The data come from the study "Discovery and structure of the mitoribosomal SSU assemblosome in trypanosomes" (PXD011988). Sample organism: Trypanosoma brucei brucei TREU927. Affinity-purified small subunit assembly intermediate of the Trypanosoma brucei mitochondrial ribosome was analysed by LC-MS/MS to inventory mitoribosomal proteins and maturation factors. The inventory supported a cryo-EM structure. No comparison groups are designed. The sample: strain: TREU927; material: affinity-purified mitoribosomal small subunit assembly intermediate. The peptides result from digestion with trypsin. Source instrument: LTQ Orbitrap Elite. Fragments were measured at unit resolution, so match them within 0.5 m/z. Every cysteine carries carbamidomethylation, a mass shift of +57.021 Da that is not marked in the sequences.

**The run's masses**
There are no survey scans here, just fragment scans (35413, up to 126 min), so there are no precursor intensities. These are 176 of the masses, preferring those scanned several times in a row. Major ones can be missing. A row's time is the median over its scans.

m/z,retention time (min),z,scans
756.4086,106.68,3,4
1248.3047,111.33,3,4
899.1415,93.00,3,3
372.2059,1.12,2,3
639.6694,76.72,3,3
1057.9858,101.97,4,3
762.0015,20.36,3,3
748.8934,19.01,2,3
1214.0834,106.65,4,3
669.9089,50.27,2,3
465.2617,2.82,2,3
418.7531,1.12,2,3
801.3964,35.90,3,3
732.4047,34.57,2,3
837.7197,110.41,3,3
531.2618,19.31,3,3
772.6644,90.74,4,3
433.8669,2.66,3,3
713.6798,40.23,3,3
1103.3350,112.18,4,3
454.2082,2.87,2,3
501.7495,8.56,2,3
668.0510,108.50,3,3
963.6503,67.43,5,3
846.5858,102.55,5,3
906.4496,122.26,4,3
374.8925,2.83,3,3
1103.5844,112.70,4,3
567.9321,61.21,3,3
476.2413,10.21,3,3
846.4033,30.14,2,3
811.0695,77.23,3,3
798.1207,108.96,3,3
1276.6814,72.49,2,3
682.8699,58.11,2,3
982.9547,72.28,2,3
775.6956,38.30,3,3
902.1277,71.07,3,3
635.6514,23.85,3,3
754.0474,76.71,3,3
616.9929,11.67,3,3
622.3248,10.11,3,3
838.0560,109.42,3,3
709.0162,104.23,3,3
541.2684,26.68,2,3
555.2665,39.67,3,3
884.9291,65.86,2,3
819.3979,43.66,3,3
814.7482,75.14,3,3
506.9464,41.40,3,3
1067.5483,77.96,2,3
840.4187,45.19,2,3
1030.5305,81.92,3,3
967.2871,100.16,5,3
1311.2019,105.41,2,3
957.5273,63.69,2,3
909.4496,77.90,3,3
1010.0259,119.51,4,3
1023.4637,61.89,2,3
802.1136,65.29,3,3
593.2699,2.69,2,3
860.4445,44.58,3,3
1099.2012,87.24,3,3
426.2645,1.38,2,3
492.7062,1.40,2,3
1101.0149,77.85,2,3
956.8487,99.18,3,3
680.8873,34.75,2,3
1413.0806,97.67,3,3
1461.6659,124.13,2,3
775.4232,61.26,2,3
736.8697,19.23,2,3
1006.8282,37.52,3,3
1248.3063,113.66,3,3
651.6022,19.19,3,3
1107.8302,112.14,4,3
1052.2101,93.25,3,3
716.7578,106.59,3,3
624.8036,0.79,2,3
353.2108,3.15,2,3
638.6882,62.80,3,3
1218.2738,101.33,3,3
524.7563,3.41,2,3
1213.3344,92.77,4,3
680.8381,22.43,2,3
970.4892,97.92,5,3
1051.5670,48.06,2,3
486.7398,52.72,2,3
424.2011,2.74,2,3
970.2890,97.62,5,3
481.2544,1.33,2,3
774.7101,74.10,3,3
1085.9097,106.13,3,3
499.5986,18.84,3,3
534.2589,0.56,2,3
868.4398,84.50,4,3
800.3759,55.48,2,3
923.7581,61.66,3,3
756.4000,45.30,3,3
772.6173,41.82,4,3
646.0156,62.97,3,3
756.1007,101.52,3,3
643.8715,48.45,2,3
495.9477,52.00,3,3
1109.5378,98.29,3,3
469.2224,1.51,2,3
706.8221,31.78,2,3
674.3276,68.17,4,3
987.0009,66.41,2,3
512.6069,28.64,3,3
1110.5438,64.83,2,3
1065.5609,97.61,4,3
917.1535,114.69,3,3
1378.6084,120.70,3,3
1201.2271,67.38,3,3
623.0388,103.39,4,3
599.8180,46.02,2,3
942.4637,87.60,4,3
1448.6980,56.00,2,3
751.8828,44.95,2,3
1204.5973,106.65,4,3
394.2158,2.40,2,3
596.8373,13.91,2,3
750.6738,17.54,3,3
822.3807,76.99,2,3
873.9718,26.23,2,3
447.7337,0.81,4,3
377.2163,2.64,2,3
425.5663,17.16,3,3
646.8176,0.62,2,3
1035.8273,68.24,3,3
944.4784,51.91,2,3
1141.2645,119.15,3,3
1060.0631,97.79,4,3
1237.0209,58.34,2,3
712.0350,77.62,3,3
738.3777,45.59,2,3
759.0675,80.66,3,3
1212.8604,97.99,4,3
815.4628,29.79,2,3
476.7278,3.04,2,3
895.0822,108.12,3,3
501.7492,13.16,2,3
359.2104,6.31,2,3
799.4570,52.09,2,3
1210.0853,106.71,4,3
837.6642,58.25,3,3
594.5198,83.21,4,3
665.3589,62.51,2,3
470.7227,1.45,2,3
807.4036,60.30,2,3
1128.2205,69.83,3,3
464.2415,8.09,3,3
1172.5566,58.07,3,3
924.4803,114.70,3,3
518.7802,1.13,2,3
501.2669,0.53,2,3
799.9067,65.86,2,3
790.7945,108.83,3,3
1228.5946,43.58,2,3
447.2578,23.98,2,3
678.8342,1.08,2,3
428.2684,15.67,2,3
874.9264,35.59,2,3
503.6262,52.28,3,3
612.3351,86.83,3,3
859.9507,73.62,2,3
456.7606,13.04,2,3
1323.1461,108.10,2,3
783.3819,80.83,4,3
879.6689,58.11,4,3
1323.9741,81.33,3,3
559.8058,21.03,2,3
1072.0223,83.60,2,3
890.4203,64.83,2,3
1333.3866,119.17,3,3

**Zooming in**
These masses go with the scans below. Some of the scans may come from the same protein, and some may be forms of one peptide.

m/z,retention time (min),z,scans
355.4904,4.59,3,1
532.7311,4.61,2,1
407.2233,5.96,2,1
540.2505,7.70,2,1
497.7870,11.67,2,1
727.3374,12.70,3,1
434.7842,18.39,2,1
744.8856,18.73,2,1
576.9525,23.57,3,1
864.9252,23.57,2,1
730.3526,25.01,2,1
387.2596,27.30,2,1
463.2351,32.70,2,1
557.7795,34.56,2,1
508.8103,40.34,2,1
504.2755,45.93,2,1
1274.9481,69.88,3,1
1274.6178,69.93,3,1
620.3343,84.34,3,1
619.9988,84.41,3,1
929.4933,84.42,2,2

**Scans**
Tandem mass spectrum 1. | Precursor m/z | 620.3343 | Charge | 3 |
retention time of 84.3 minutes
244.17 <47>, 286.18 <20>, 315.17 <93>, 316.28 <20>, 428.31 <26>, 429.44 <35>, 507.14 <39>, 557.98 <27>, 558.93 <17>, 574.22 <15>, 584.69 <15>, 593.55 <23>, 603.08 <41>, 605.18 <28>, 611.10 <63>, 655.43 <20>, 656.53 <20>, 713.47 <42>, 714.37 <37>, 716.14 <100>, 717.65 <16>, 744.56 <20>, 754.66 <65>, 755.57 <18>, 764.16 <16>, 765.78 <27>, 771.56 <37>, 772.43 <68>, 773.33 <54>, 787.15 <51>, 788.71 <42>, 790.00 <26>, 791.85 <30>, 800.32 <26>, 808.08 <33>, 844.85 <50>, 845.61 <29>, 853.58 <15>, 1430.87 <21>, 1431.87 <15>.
Leading candidate: GLDFPDVTCVVNLIAPK selected as M+1 [secure, 99%]
Source protein: Probable eukaryotic initiation factor 4A (Tb11.01.0610, Q384E1)
Fragment annotation:
b13²⁺	716.14
y3	315.17
b14²⁺	772.43
y7	754.66
y14²⁺	787.15
y15²⁺	844.85
y2	244.17
y13²⁺	713.47
y9²⁺	507.14
b15²⁺	808.08
y10²⁺	557.98
y4	428.31
b11-H2O²⁺	593.55
b13	1430.87
b3	286.18
y6	655.43
b7	744.56
y7 13C	755.57
y8	853.58
b13 13C	1431.87

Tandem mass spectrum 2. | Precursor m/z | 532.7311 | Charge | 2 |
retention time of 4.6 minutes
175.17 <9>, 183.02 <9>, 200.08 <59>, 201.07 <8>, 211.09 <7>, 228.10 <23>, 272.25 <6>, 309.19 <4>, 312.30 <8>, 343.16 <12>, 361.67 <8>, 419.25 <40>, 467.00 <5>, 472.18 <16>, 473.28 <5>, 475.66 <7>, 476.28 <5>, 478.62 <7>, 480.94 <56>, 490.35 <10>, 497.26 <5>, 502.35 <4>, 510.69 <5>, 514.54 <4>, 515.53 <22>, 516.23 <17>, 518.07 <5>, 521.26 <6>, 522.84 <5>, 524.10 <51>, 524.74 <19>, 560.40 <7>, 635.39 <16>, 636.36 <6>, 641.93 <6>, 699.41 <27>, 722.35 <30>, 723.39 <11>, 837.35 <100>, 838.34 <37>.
Leading candidate: NIDSYCHR [secure, 99%]
Source protein: Probable eukaryotic initiation factor 4A (Tb11.01.0610, Q384E1)
Fragment annotation:
y6	837.35
a2	200.08
p-H2O²⁺	524.10
y6²⁺	419.25
y6 13C	838.34
y5	722.35
b2	228.10
y3	472.18
y4	635.39
b3	343.16
y5 13C	723.39
y1	175.17
y2	312.30
y5²⁺	361.67
y7²⁺	475.66
b2-NH3	211.09
y4 13C	636.36
y3 13C	473.28

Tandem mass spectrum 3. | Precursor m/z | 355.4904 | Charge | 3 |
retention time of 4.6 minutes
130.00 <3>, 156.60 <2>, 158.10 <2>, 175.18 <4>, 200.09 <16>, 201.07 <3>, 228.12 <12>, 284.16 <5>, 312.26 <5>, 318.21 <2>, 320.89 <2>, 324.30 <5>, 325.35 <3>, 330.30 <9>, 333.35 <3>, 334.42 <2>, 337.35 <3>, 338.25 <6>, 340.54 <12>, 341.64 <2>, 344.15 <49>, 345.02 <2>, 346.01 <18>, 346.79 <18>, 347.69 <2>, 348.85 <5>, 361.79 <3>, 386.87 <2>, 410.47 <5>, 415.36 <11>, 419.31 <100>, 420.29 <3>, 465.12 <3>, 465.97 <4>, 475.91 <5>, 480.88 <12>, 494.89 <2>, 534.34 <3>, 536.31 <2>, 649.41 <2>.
The same neutral mass as scan 2, at another charge and at about the same time. The peaks in common include that scan's b2, y1, y2, y5²⁺, y6²⁺ and y7²⁺.
Leading candidate: NIDSYCHR [secure, 99%]
Source protein: Probable eukaryotic initiation factor 4A (Tb11.01.0610, Q384E1)
Fragment annotation:
y6²⁺	419.31
a2	200.09
b2	228.12
y7²⁺	475.91
y2	312.26
y1	175.18
y5²⁺	361.79
y1-NH3	158.10

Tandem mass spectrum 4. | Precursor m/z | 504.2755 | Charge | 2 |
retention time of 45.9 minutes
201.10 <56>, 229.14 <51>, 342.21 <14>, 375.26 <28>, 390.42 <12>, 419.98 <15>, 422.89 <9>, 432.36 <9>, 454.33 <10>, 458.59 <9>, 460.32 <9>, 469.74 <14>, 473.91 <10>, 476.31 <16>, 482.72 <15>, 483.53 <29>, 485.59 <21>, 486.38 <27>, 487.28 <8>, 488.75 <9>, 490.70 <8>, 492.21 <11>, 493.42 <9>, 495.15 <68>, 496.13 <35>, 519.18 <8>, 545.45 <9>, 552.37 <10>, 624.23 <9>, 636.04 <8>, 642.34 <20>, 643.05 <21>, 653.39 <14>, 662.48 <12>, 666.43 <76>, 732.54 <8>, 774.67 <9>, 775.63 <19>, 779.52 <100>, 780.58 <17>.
Leading candidate: DLINYLEK [probable, 90%]
Source protein: Probable eukaryotic initiation factor 4A (Tb11.01.0610, Q384E1)
Fragment annotation:
y6	779.52
y5	666.43
p-H2O²⁺	495.15
a2	201.10
b2	229.14
y6 13C	780.58
b3	342.21
y6²⁺	390.42
y4	552.37
b6	732.54

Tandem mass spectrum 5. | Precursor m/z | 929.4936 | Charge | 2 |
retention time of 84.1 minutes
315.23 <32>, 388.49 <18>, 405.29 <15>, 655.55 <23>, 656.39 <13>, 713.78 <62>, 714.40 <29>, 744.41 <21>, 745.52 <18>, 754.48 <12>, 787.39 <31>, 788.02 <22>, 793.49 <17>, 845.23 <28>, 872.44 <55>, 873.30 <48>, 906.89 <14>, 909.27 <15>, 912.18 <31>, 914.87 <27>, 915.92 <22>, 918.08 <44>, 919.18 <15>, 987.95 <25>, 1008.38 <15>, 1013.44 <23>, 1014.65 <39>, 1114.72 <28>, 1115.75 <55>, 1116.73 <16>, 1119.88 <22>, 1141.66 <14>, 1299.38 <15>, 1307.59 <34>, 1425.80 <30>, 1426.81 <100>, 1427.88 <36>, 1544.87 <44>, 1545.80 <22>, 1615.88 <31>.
Leading candidate: GLDFPDVTCVVNLIAPK [probable, 90%]
Source protein: Probable eukaryotic initiation factor 4A (Tb11.01.0610, Q384E1)
Fragment annotation:
y13²⁺	713.78
y3	315.23
y14²⁺	787.39
y13	1425.80
b8	845.23
y10	1114.72
y9	1013.44
y6	655.55
b7	744.41
a4	405.29
y7	754.48

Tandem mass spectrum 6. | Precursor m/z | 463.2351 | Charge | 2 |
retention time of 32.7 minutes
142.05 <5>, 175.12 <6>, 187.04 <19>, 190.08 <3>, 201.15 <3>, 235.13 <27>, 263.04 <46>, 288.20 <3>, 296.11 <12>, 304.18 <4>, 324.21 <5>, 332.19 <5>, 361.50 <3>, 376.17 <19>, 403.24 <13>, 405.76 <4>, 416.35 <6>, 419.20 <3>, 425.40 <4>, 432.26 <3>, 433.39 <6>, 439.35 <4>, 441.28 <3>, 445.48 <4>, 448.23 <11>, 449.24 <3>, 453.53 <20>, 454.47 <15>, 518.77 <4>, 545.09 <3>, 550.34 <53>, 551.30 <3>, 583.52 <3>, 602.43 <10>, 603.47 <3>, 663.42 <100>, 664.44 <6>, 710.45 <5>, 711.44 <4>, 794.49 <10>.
Leading candidate: MMIFVER [secure, 99%]
Source protein: Probable eukaryotic initiation factor 4A (Tb11.01.0610, Q384E1)
Fragment annotation:
y5	663.42
y4	550.34
b2	263.04
a2	235.13
b3	376.17
y3	403.24
y6	794.49
y5 13C	664.44
y1	175.12
y5²⁺	332.19
y2	304.18
y4 13C	551.30

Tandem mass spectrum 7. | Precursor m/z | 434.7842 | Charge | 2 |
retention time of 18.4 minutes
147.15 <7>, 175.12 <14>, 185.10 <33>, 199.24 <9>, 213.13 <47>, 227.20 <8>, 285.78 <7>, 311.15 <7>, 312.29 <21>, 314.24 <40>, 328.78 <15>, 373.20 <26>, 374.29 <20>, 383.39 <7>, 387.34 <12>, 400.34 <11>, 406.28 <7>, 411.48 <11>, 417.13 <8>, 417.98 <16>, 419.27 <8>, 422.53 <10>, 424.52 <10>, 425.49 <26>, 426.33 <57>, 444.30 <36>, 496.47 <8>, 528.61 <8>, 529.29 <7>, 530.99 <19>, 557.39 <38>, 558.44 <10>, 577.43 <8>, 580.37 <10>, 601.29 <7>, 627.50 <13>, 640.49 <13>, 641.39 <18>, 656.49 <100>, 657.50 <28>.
Leading candidate: IVVLAPTR [secure, 99%]
Source protein: Probable eukaryotic initiation factor 4A (Tb11.01.0610, Q384E1)
Fragment annotation:
y6	656.49
b2	213.13
y5	557.39
y4	444.30
a2	185.10
y6 13C	657.50
y3	373.20
b3	312.29
y6²⁺	328.78
y1	175.12
y5 13C	558.44
b5	496.47

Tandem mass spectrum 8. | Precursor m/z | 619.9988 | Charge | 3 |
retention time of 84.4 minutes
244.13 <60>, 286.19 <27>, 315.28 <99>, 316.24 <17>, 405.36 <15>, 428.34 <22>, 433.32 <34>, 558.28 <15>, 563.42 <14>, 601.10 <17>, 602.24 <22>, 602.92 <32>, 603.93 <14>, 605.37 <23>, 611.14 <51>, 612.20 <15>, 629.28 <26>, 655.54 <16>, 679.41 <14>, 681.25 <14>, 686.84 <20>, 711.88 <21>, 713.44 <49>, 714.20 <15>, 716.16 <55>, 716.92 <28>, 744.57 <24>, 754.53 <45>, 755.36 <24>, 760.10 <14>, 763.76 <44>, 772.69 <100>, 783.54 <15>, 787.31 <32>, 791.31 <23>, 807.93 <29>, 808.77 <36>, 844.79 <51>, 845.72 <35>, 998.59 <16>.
The same neutral mass as scan 5, in a different charge state and at about the same time. Shared peaks include scan 5's y3, y6, y7, y13²⁺ and y14²⁺.
Leading candidate: GLDFPDVTCVVNLIAPK [secure, 99%]
Source protein: Probable eukaryotic initiation factor 4A (Tb11.01.0610, Q384E1)
Fragment annotation:
b14²⁺	772.69
y3	315.28
y2	244.13
b13²⁺	716.16
y15²⁺	844.79
y13²⁺	713.44
y7	754.53
b4	433.32
y14²⁺	787.31
b15²⁺	807.93
b3	286.19
y7 13C	755.36
b11²⁺	602.24
y4	428.34
y6	655.54
y10²⁺	558.28

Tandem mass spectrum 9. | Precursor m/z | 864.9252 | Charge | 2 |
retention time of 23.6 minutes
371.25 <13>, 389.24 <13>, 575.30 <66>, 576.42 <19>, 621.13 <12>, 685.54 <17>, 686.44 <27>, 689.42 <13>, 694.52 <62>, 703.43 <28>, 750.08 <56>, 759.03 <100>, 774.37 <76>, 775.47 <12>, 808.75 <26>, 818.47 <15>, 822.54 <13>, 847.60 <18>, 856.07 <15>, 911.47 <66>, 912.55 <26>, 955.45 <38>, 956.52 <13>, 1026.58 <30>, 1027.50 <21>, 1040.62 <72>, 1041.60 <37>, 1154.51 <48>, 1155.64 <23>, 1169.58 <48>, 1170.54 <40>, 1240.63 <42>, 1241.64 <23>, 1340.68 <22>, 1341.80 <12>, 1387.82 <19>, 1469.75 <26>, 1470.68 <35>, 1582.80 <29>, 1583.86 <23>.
Leading candidate: LVEFAEEHAQGEEIK [secure, 99%]
Source protein: Probable eukaryotic initiation factor 4A (Tb11.01.0610, Q384E1)
Fragment annotation:
y13²⁺	759.03
y7	774.37
y9	1040.62
y5	575.30
y8	911.47
y12²⁺	694.52
y13-H2O²⁺	750.08
y10	1169.58
b10	1154.51
y11	1240.63
y10 13C	1170.54
b8	955.45
y9 13C	1041.60
b9	1026.58
b14	1582.80
y6	703.43
y6-NH3	686.44
y14²⁺	808.75
y8 13C	912.55
b13	1469.75
b14 13C	1583.86
y11 13C	1241.64
b10 13C	1155.64
b12	1340.68
b9 13C	1027.50
y12	1387.82
y5 13C	576.42
y12-H2O²⁺ or y6-H2O	685.54
p-H2O²⁺	856.07
b7	818.47
y3-H2O	371.25
b8 13C	956.52
b6	689.42
y3	389.24
b12 13C	1341.80
y11²⁺	621.13
y7 13C	775.47

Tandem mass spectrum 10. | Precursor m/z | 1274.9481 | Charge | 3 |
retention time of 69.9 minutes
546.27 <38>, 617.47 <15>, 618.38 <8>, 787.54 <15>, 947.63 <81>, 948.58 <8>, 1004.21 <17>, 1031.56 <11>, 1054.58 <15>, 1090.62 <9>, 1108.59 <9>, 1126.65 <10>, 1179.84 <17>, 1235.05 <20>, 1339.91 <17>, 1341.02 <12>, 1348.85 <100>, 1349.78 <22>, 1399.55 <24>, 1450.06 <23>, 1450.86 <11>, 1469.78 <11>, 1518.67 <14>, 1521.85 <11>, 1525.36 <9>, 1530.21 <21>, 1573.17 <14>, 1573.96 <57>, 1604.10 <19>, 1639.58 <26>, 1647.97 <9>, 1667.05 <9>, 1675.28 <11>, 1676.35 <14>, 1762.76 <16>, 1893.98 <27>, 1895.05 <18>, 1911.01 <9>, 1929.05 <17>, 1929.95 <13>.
Leading candidate: GLQSSGFSCTTPIQ(deam)SYTIPVLDEGHDMIGLAPTGSGK [uncertain, 60%]; else GLQSSGFSCTTPIQSYTIPVLDEGHDMIGLAPTGSGK selected as M+1 [outside chance, 25%]
Deamidation and a 13C precursor both add about 1 Da.
Source protein: Probable eukaryotic initiation factor 4A (Tb11.01.0610, Q384E1)
Fragment annotation (first sequence):
y26²⁺	1348.85
y19²⁺	947.63
y30²⁺	1573.96
y6	546.27
y19	1893.98
b31²⁺	1639.58
y27²⁺	1399.55
y28²⁺	1450.06
y29²⁺	1530.21
b30²⁺	1604.10
y19 13C	1895.05
y23²⁺	1179.84
y20²⁺	1004.21
y34²⁺	1762.76
y21²⁺ or b20-H2O²⁺	1054.58
y9	787.54
y7	617.47
b28²⁺	1518.67
y15	1469.78
y11	1031.56
b11	1126.65
b11-H2O	1108.59
y32-H2O²⁺	1667.05

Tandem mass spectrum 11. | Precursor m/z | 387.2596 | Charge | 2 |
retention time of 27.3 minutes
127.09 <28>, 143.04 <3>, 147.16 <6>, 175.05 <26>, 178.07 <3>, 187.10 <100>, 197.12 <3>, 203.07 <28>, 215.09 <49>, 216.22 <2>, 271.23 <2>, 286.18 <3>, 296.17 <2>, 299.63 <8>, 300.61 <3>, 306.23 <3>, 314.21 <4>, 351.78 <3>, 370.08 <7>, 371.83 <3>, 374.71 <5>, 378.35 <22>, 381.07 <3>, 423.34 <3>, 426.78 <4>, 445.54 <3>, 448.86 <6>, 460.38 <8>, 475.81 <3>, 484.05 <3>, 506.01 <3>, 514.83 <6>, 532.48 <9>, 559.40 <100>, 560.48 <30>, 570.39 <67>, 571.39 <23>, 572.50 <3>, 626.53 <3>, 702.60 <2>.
Leading candidate: not identified

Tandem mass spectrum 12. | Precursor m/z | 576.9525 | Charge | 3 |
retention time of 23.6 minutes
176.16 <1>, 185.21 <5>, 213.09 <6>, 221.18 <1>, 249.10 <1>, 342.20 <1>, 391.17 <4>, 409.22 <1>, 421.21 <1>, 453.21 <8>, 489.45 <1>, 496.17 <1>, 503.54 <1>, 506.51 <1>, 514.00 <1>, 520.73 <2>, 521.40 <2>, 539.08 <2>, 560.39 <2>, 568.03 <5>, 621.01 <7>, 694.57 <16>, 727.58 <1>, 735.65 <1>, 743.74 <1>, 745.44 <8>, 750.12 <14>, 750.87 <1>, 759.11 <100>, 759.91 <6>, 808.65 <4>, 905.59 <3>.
Same neutral mass as scan 9, in a different charge state and at about the same time. Recurring here: scan 9's y11²⁺, y12²⁺, y13²⁺ and y14²⁺.
Leading candidate: LVEFAEEHAQGEEIK [secure, 99%]
Source protein: Probable eukaryotic initiation factor 4A (Tb11.01.0610, Q384E1)
Fragment annotation:
y13²⁺	759.11
y12²⁺	694.57
y13-H2O²⁺	750.12
y11²⁺	621.01
b2	213.09
a2	185.21
y14²⁺	808.65

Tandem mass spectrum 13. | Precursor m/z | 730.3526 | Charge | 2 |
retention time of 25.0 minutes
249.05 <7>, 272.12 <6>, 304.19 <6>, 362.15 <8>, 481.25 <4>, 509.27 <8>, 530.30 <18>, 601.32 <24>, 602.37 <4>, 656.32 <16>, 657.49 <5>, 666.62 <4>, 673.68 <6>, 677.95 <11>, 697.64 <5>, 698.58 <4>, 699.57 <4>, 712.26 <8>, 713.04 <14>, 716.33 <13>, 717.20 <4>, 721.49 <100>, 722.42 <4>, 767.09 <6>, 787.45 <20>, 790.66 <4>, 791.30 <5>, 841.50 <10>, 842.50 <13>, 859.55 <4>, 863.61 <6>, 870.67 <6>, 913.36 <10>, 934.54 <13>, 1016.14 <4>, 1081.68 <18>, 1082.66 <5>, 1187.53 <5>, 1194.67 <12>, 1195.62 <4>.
Leading candidate: QHIFFADAPEER [secure, 99%]
Source protein: Probable eukaryotic initiation factor 4A (Tb11.01.0610, Q384E1)
Fragment annotation:
p-H2O²⁺	721.49
y5	601.32
y7	787.45
y4	530.30
y9	1081.68
b5-NH3	656.32
y6	716.33
y8	934.54
b7-NH3	842.50
y10	1194.67
b7-H2O	841.50
b4-NH3	509.27
b3-NH3	362.15
b2-NH3	249.05
y2	304.19
y9 13C	1082.66
b5-NH3 13C	657.49
y11²⁺	666.62
y10 13C	1195.62
y5 13C	602.37
b7	859.55
y6 13C	717.20

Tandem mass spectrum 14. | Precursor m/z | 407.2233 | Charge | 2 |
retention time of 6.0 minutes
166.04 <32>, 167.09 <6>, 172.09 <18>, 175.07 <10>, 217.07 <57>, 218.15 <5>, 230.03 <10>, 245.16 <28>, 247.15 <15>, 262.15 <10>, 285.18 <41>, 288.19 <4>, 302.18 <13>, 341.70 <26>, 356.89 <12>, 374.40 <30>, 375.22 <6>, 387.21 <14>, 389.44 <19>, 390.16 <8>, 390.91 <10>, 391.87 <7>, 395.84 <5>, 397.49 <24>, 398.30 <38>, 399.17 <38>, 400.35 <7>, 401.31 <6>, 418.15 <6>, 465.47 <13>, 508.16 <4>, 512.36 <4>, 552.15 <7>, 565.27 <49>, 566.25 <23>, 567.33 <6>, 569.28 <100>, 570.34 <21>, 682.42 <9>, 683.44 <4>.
Leading candidate: MLGIHSR [secure, 99%]
Source protein: Probable eukaryotic initiation factor 4A (Tb11.01.0610, Q384E1)
Fragment annotation:
y5	569.28
a2	217.07
y5²⁺	285.18
y3	399.17
p-H2O²⁺	398.30
b2	245.16
y6²⁺	341.70
y5 13C	570.34
a4	387.21
b3	302.18
y2	262.15
y1	175.07
y6	682.42
y3 13C	400.35
y6 13C	683.44
y4	512.36

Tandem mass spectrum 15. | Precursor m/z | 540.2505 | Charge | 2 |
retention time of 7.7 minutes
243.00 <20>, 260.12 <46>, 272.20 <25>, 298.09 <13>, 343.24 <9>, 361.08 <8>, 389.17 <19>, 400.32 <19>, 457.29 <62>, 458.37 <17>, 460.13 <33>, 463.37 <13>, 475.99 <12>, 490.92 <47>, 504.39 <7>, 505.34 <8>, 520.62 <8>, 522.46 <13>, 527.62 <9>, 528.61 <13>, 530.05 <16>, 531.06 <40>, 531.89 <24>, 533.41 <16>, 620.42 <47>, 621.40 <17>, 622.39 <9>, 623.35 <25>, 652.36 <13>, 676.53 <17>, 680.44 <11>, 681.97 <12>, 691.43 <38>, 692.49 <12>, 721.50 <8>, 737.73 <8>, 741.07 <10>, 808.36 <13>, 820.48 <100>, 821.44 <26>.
Leading candidate: VCEAYGGAPR [secure, 99%]
Source protein: Probable eukaryotic initiation factor 4A (Tb11.01.0610, Q384E1)
Fragment annotation:
y8	820.48
y5	457.29
y6	620.42
y9²⁺	490.92
b2	260.12
p-H2O²⁺	531.06
y7	691.43
b4	460.13
y8 13C	821.44
y2	272.20
b5	623.35
y4	400.32
b3	389.17
y6 13C	621.40
y5 13C	458.37
b8	808.36
y7 13C	692.49
b6	680.44
y3	343.24

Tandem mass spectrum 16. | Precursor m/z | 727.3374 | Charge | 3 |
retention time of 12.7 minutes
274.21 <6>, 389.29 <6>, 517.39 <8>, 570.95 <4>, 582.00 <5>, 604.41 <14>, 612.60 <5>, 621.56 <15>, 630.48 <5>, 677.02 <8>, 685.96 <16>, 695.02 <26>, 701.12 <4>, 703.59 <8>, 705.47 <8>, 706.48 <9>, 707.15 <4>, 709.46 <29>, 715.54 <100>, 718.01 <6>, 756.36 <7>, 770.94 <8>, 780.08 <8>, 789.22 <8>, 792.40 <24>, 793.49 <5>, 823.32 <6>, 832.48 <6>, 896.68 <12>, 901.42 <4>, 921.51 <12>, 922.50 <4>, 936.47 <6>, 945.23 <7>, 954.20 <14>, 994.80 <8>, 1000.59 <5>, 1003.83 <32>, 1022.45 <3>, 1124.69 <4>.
Leading candidate: KNEVEEGDVGTTESTSQDVR [secure, 99%]
Source protein: Probable eukaryotic initiation factor 4A (Tb11.01.0610, Q384E1)
Fragment annotation:
b19²⁺	1003.83
b13²⁺	695.02
y7	792.40
b13-H2O²⁺	685.96
b12-H2O²⁺	621.56
y5	604.41
b18²⁺	954.20
y8	921.51
b17²⁺	896.68
y6	705.47
b15-H2O²⁺	780.08
y4	517.39
b15²⁺	789.22
b16²⁺	832.48
y2	274.21
y3	389.29
y11-H2O²⁺	582.00
b12²⁺	630.48
y7 13C	793.49
b9	1000.59
b8	901.42
y8 13C	922.50
b11-H2O²⁺	570.95
y9	1022.45

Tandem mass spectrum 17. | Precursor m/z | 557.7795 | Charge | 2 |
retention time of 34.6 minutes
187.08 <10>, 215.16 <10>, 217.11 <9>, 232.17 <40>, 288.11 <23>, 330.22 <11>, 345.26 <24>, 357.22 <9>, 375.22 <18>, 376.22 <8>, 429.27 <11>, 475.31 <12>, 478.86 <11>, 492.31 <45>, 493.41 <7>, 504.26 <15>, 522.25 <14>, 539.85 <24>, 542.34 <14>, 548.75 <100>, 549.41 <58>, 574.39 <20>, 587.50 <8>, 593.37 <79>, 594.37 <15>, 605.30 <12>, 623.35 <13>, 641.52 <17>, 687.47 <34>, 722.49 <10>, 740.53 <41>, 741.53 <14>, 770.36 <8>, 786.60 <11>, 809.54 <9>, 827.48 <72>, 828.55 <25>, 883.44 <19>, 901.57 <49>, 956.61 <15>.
Leading candidate: TGESFTFIGR [secure, 99%]
Source protein: Probable eukaryotic initiation factor 4A (Tb11.01.0610, Q384E1)
Fragment annotation:
p-H2O²⁺	548.75
y5	593.37
y7	827.48
y4	492.31
y6	740.53
y2	232.17
y7 13C	828.55
y3	345.26
b3	288.11
b8	883.44
b4	375.22
b5-H2O	504.26
y5 13C	594.37
y8	956.61
y6 13C	741.53
b5	522.25
b6	623.35
b6-H2O	605.30
y4-NH3	475.31
y8²⁺	478.86
y2-NH3	215.16
b4-H2O	357.22
b7	770.36
y4 13C	493.41

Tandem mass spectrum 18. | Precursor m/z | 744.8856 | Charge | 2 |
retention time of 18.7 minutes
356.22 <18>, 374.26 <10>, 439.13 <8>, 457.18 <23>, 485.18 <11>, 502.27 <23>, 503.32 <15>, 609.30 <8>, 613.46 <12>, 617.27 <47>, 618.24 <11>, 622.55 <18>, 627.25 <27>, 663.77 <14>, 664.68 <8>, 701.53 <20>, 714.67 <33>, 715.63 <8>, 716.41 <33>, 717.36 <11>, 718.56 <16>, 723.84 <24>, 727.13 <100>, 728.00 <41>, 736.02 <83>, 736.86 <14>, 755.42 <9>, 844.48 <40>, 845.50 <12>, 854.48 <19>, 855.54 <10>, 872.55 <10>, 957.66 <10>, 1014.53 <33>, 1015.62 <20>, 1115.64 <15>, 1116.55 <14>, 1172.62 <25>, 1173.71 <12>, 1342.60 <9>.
Leading candidate: SGTAGTGLQVNENIK [secure, 99%]
Source protein: Probable eukaryotic initiation factor 4A (Tb11.01.0610, Q384E1)
Fragment annotation:
p-H2O²⁺	736.02
y5	617.27
y7	844.48
y9	1014.53
y6	716.41
b8-H2O	627.25
y11	1172.62
b6-H2O	457.18
y9 13C	1015.62
y14²⁺	701.53
b10-H2O	854.48
y12²⁺	622.55
b5-H2O or y3-H2O	356.22
y10	1115.64
y4	503.32
y7 13C	845.50
y12-H2O²⁺	613.46
y11 13C	1173.71
y6 13C	717.36
y5 13C	618.24
b10-H2O 13C	855.54
y8	957.66
y3 or b5	374.26
b10	872.55
b14	1342.60
b9-H2O	755.42

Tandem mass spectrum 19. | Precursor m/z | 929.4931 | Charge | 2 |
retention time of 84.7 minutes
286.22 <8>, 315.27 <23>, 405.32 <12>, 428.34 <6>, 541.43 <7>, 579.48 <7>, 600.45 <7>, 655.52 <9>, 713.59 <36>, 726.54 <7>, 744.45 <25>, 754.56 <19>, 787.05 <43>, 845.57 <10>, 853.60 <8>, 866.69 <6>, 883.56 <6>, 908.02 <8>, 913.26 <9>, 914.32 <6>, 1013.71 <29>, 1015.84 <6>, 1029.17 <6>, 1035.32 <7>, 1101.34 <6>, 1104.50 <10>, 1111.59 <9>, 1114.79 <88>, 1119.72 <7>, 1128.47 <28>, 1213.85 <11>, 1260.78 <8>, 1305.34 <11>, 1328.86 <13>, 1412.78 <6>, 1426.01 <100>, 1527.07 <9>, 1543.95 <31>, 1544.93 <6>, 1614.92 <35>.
Same precursor as scan 5. Recurring here: scan 5's y3, y6, y7, y9, y10, y13, y13²⁺ and y14²⁺.
Leading candidate: GLDFPDVTCVVNLIAPK [secure, 99%]
Source protein: Probable eukaryotic initiation factor 4A (Tb11.01.0610, Q384E1)
Fragment annotation:
y13	1426.01
y10	1114.79
y14²⁺	787.05
y13²⁺	713.59
b15	1614.92
b14	1543.95
y9	1013.71
b7	744.45
y3	315.27
y7	754.56
y12	1328.86
a4	405.32
y11	1213.85
b8	845.57
b10	1104.50
y6	655.52
y8	853.60
b3	286.22
b7-H2O	726.54
y5	541.43
b13-H2O	1412.78
y4	428.34
b14 13C	1544.93

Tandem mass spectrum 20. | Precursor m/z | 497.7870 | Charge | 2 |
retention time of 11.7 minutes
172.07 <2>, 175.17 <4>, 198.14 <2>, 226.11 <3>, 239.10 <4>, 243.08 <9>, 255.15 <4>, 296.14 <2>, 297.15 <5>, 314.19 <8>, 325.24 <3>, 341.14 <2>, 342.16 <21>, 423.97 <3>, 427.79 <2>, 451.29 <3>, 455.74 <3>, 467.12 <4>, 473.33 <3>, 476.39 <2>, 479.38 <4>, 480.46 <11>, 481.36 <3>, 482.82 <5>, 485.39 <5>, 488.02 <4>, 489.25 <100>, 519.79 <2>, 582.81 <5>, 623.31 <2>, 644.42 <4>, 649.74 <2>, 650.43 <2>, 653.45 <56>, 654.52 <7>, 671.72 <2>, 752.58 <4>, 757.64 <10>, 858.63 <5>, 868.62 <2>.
Leading candidate: GNAVPVNPVK [outside chance, 30%]
Source protein: Probable eukaryotic initiation factor 4A (Tb11.01.0610, Q384E1), if the peptide is right
Fragment annotation:
p-H2O²⁺	489.25
y6	653.45
b4	342.16
b3	243.08
a4	314.19
y6 13C	654.52
y7	752.58
b3-NH3	226.11
b2	172.07

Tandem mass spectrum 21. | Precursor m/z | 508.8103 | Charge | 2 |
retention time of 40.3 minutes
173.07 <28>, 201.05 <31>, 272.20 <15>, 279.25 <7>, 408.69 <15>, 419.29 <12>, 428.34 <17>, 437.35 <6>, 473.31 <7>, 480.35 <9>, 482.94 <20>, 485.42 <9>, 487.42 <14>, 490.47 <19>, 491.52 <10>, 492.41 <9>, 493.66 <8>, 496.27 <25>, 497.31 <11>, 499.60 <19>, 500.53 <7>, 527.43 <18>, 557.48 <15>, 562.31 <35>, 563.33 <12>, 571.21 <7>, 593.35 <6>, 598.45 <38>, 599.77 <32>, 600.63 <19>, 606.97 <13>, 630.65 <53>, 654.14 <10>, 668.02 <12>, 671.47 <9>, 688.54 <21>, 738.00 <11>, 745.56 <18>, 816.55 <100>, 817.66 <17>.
Leading candidate: TVAFAVPALK [secure, 99%]
Source protein: Probable eukaryotic initiation factor 4A (Tb11.01.0610, Q384E1)
Fragment annotation:
y8	816.55
y6	598.45
b2	201.05
b5	490.47
y5	527.43
y7	745.56
y8 13C	817.66
y4	428.34
b3	272.20
b4	419.29
b5-NH3	473.31

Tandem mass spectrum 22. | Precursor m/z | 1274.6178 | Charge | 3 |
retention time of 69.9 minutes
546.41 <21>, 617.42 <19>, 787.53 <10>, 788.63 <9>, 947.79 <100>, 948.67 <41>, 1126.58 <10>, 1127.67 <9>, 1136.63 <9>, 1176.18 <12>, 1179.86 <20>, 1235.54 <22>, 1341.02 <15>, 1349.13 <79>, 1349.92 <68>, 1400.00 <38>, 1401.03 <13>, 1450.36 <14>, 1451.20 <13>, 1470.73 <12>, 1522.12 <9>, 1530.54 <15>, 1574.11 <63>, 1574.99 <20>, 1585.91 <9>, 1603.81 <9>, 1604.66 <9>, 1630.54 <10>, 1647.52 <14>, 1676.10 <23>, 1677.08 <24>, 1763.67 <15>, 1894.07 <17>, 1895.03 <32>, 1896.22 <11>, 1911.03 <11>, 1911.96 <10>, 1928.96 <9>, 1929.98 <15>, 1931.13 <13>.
Leading candidate: GLQSSGFSCTTPIQSYTIPVLDEGHDMIGLAPTGSGK [uncertain, 60%]
Source protein: Probable eukaryotic initiation factor 4A (Tb11.01.0610, Q384E1), if the peptide is right
Fragment annotation:
y19²⁺	947.79
y26²⁺	1349.13
y6	546.41
y23²⁺	1179.86
y7	617.42
y19	1894.07
b18-H2O	1911.03
y9	787.53
b18-H2O 13C	1911.96
b11	1126.58
b18	1928.96

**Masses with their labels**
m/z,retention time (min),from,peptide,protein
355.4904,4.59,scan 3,NIDSYCHR,Probable eukaryotic initiation factor 4A (Q384E1)
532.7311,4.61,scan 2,NIDSYCHR,Probable eukaryotic initiation factor 4A (Q384E1)
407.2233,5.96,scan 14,MLGIHSR,Probable eukaryotic initiation factor 4A (Q384E1)
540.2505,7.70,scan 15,VCEAYGGAPR,Probable eukaryotic initiation factor 4A (Q384E1)
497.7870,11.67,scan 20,GNAVPVNPVK (only a guess),"Probable eukaryotic initiation factor 4A (Q384E1), if the peptide is right"
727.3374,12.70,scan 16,KNEVEEGDVGTTESTSQDVR,Probable eukaryotic initiation factor 4A (Q384E1)
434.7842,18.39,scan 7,IVVLAPTR,Probable eukaryotic initiation factor 4A (Q384E1)
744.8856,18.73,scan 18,SGTAGTGLQVNENIK,Probable eukaryotic initiation factor 4A (Q384E1)
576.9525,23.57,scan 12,LVEFAEEHAQGEEIK,Probable eukaryotic initiation factor 4A (Q384E1)
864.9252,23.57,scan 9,LVEFAEEHAQGEEIK,Probable eukaryotic initiation factor 4A (Q384E1)
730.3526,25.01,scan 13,QHIFFADAPEER,Probable eukaryotic initiation factor 4A (Q384E1)
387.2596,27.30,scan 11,unlabelled,-
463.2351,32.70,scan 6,MMIFVER,Probable eukaryotic initiation factor 4A (Q384E1)
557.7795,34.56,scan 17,TGESFTFIGR,Probable eukaryotic initiation factor 4A (Q384E1)
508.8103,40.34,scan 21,TVAFAVPALK,Probable eukaryotic initiation factor 4A (Q384E1)
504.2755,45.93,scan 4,DLINYLEK,Probable eukaryotic initiation factor 4A (Q384E1)
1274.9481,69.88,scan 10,GLQSSGFSCTTPIQ(deam)SYTIPVLDEGHDMIGLAPTGSGK (uncertain),Probable eukaryotic initiation factor 4A (Q384E1)
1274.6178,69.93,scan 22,GLQSSGFSCTTPIQSYTIPVLDEGHDMIGLAPTGSGK (uncertain),"Probable eukaryotic initiation factor 4A (Q384E1), if the peptide is right"
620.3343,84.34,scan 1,GLDFPDVTCVVNLIAPK selected as M+1,Probable eukaryotic initiation factor 4A (Q384E1)
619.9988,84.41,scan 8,GLDFPDVTCVVNLIAPK,Probable eukaryotic initiation factor 4A (Q384E1)
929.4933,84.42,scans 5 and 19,GLDFPDVTCVVNLIAPK,Probable eukaryotic initiation factor 4A (Q384E1)

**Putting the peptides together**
- Scans 1, 2, 3, 4, 5, 6, 7, 8, 9, 10, 12, 13, 14, 15, 16, 17, 18, 19 and 21: 14 peptides of Probable eukaryotic initiation factor 4A (Tb11.01.0610, Q384E1). These scans cover residues 50-69, 132-178, 190-197, 217-226, 324-350, 370-376, 390-396, 434-458, 468-477, 485-492 and 501-515 of its 546 residues. Scans 20 and 22 may belong here too.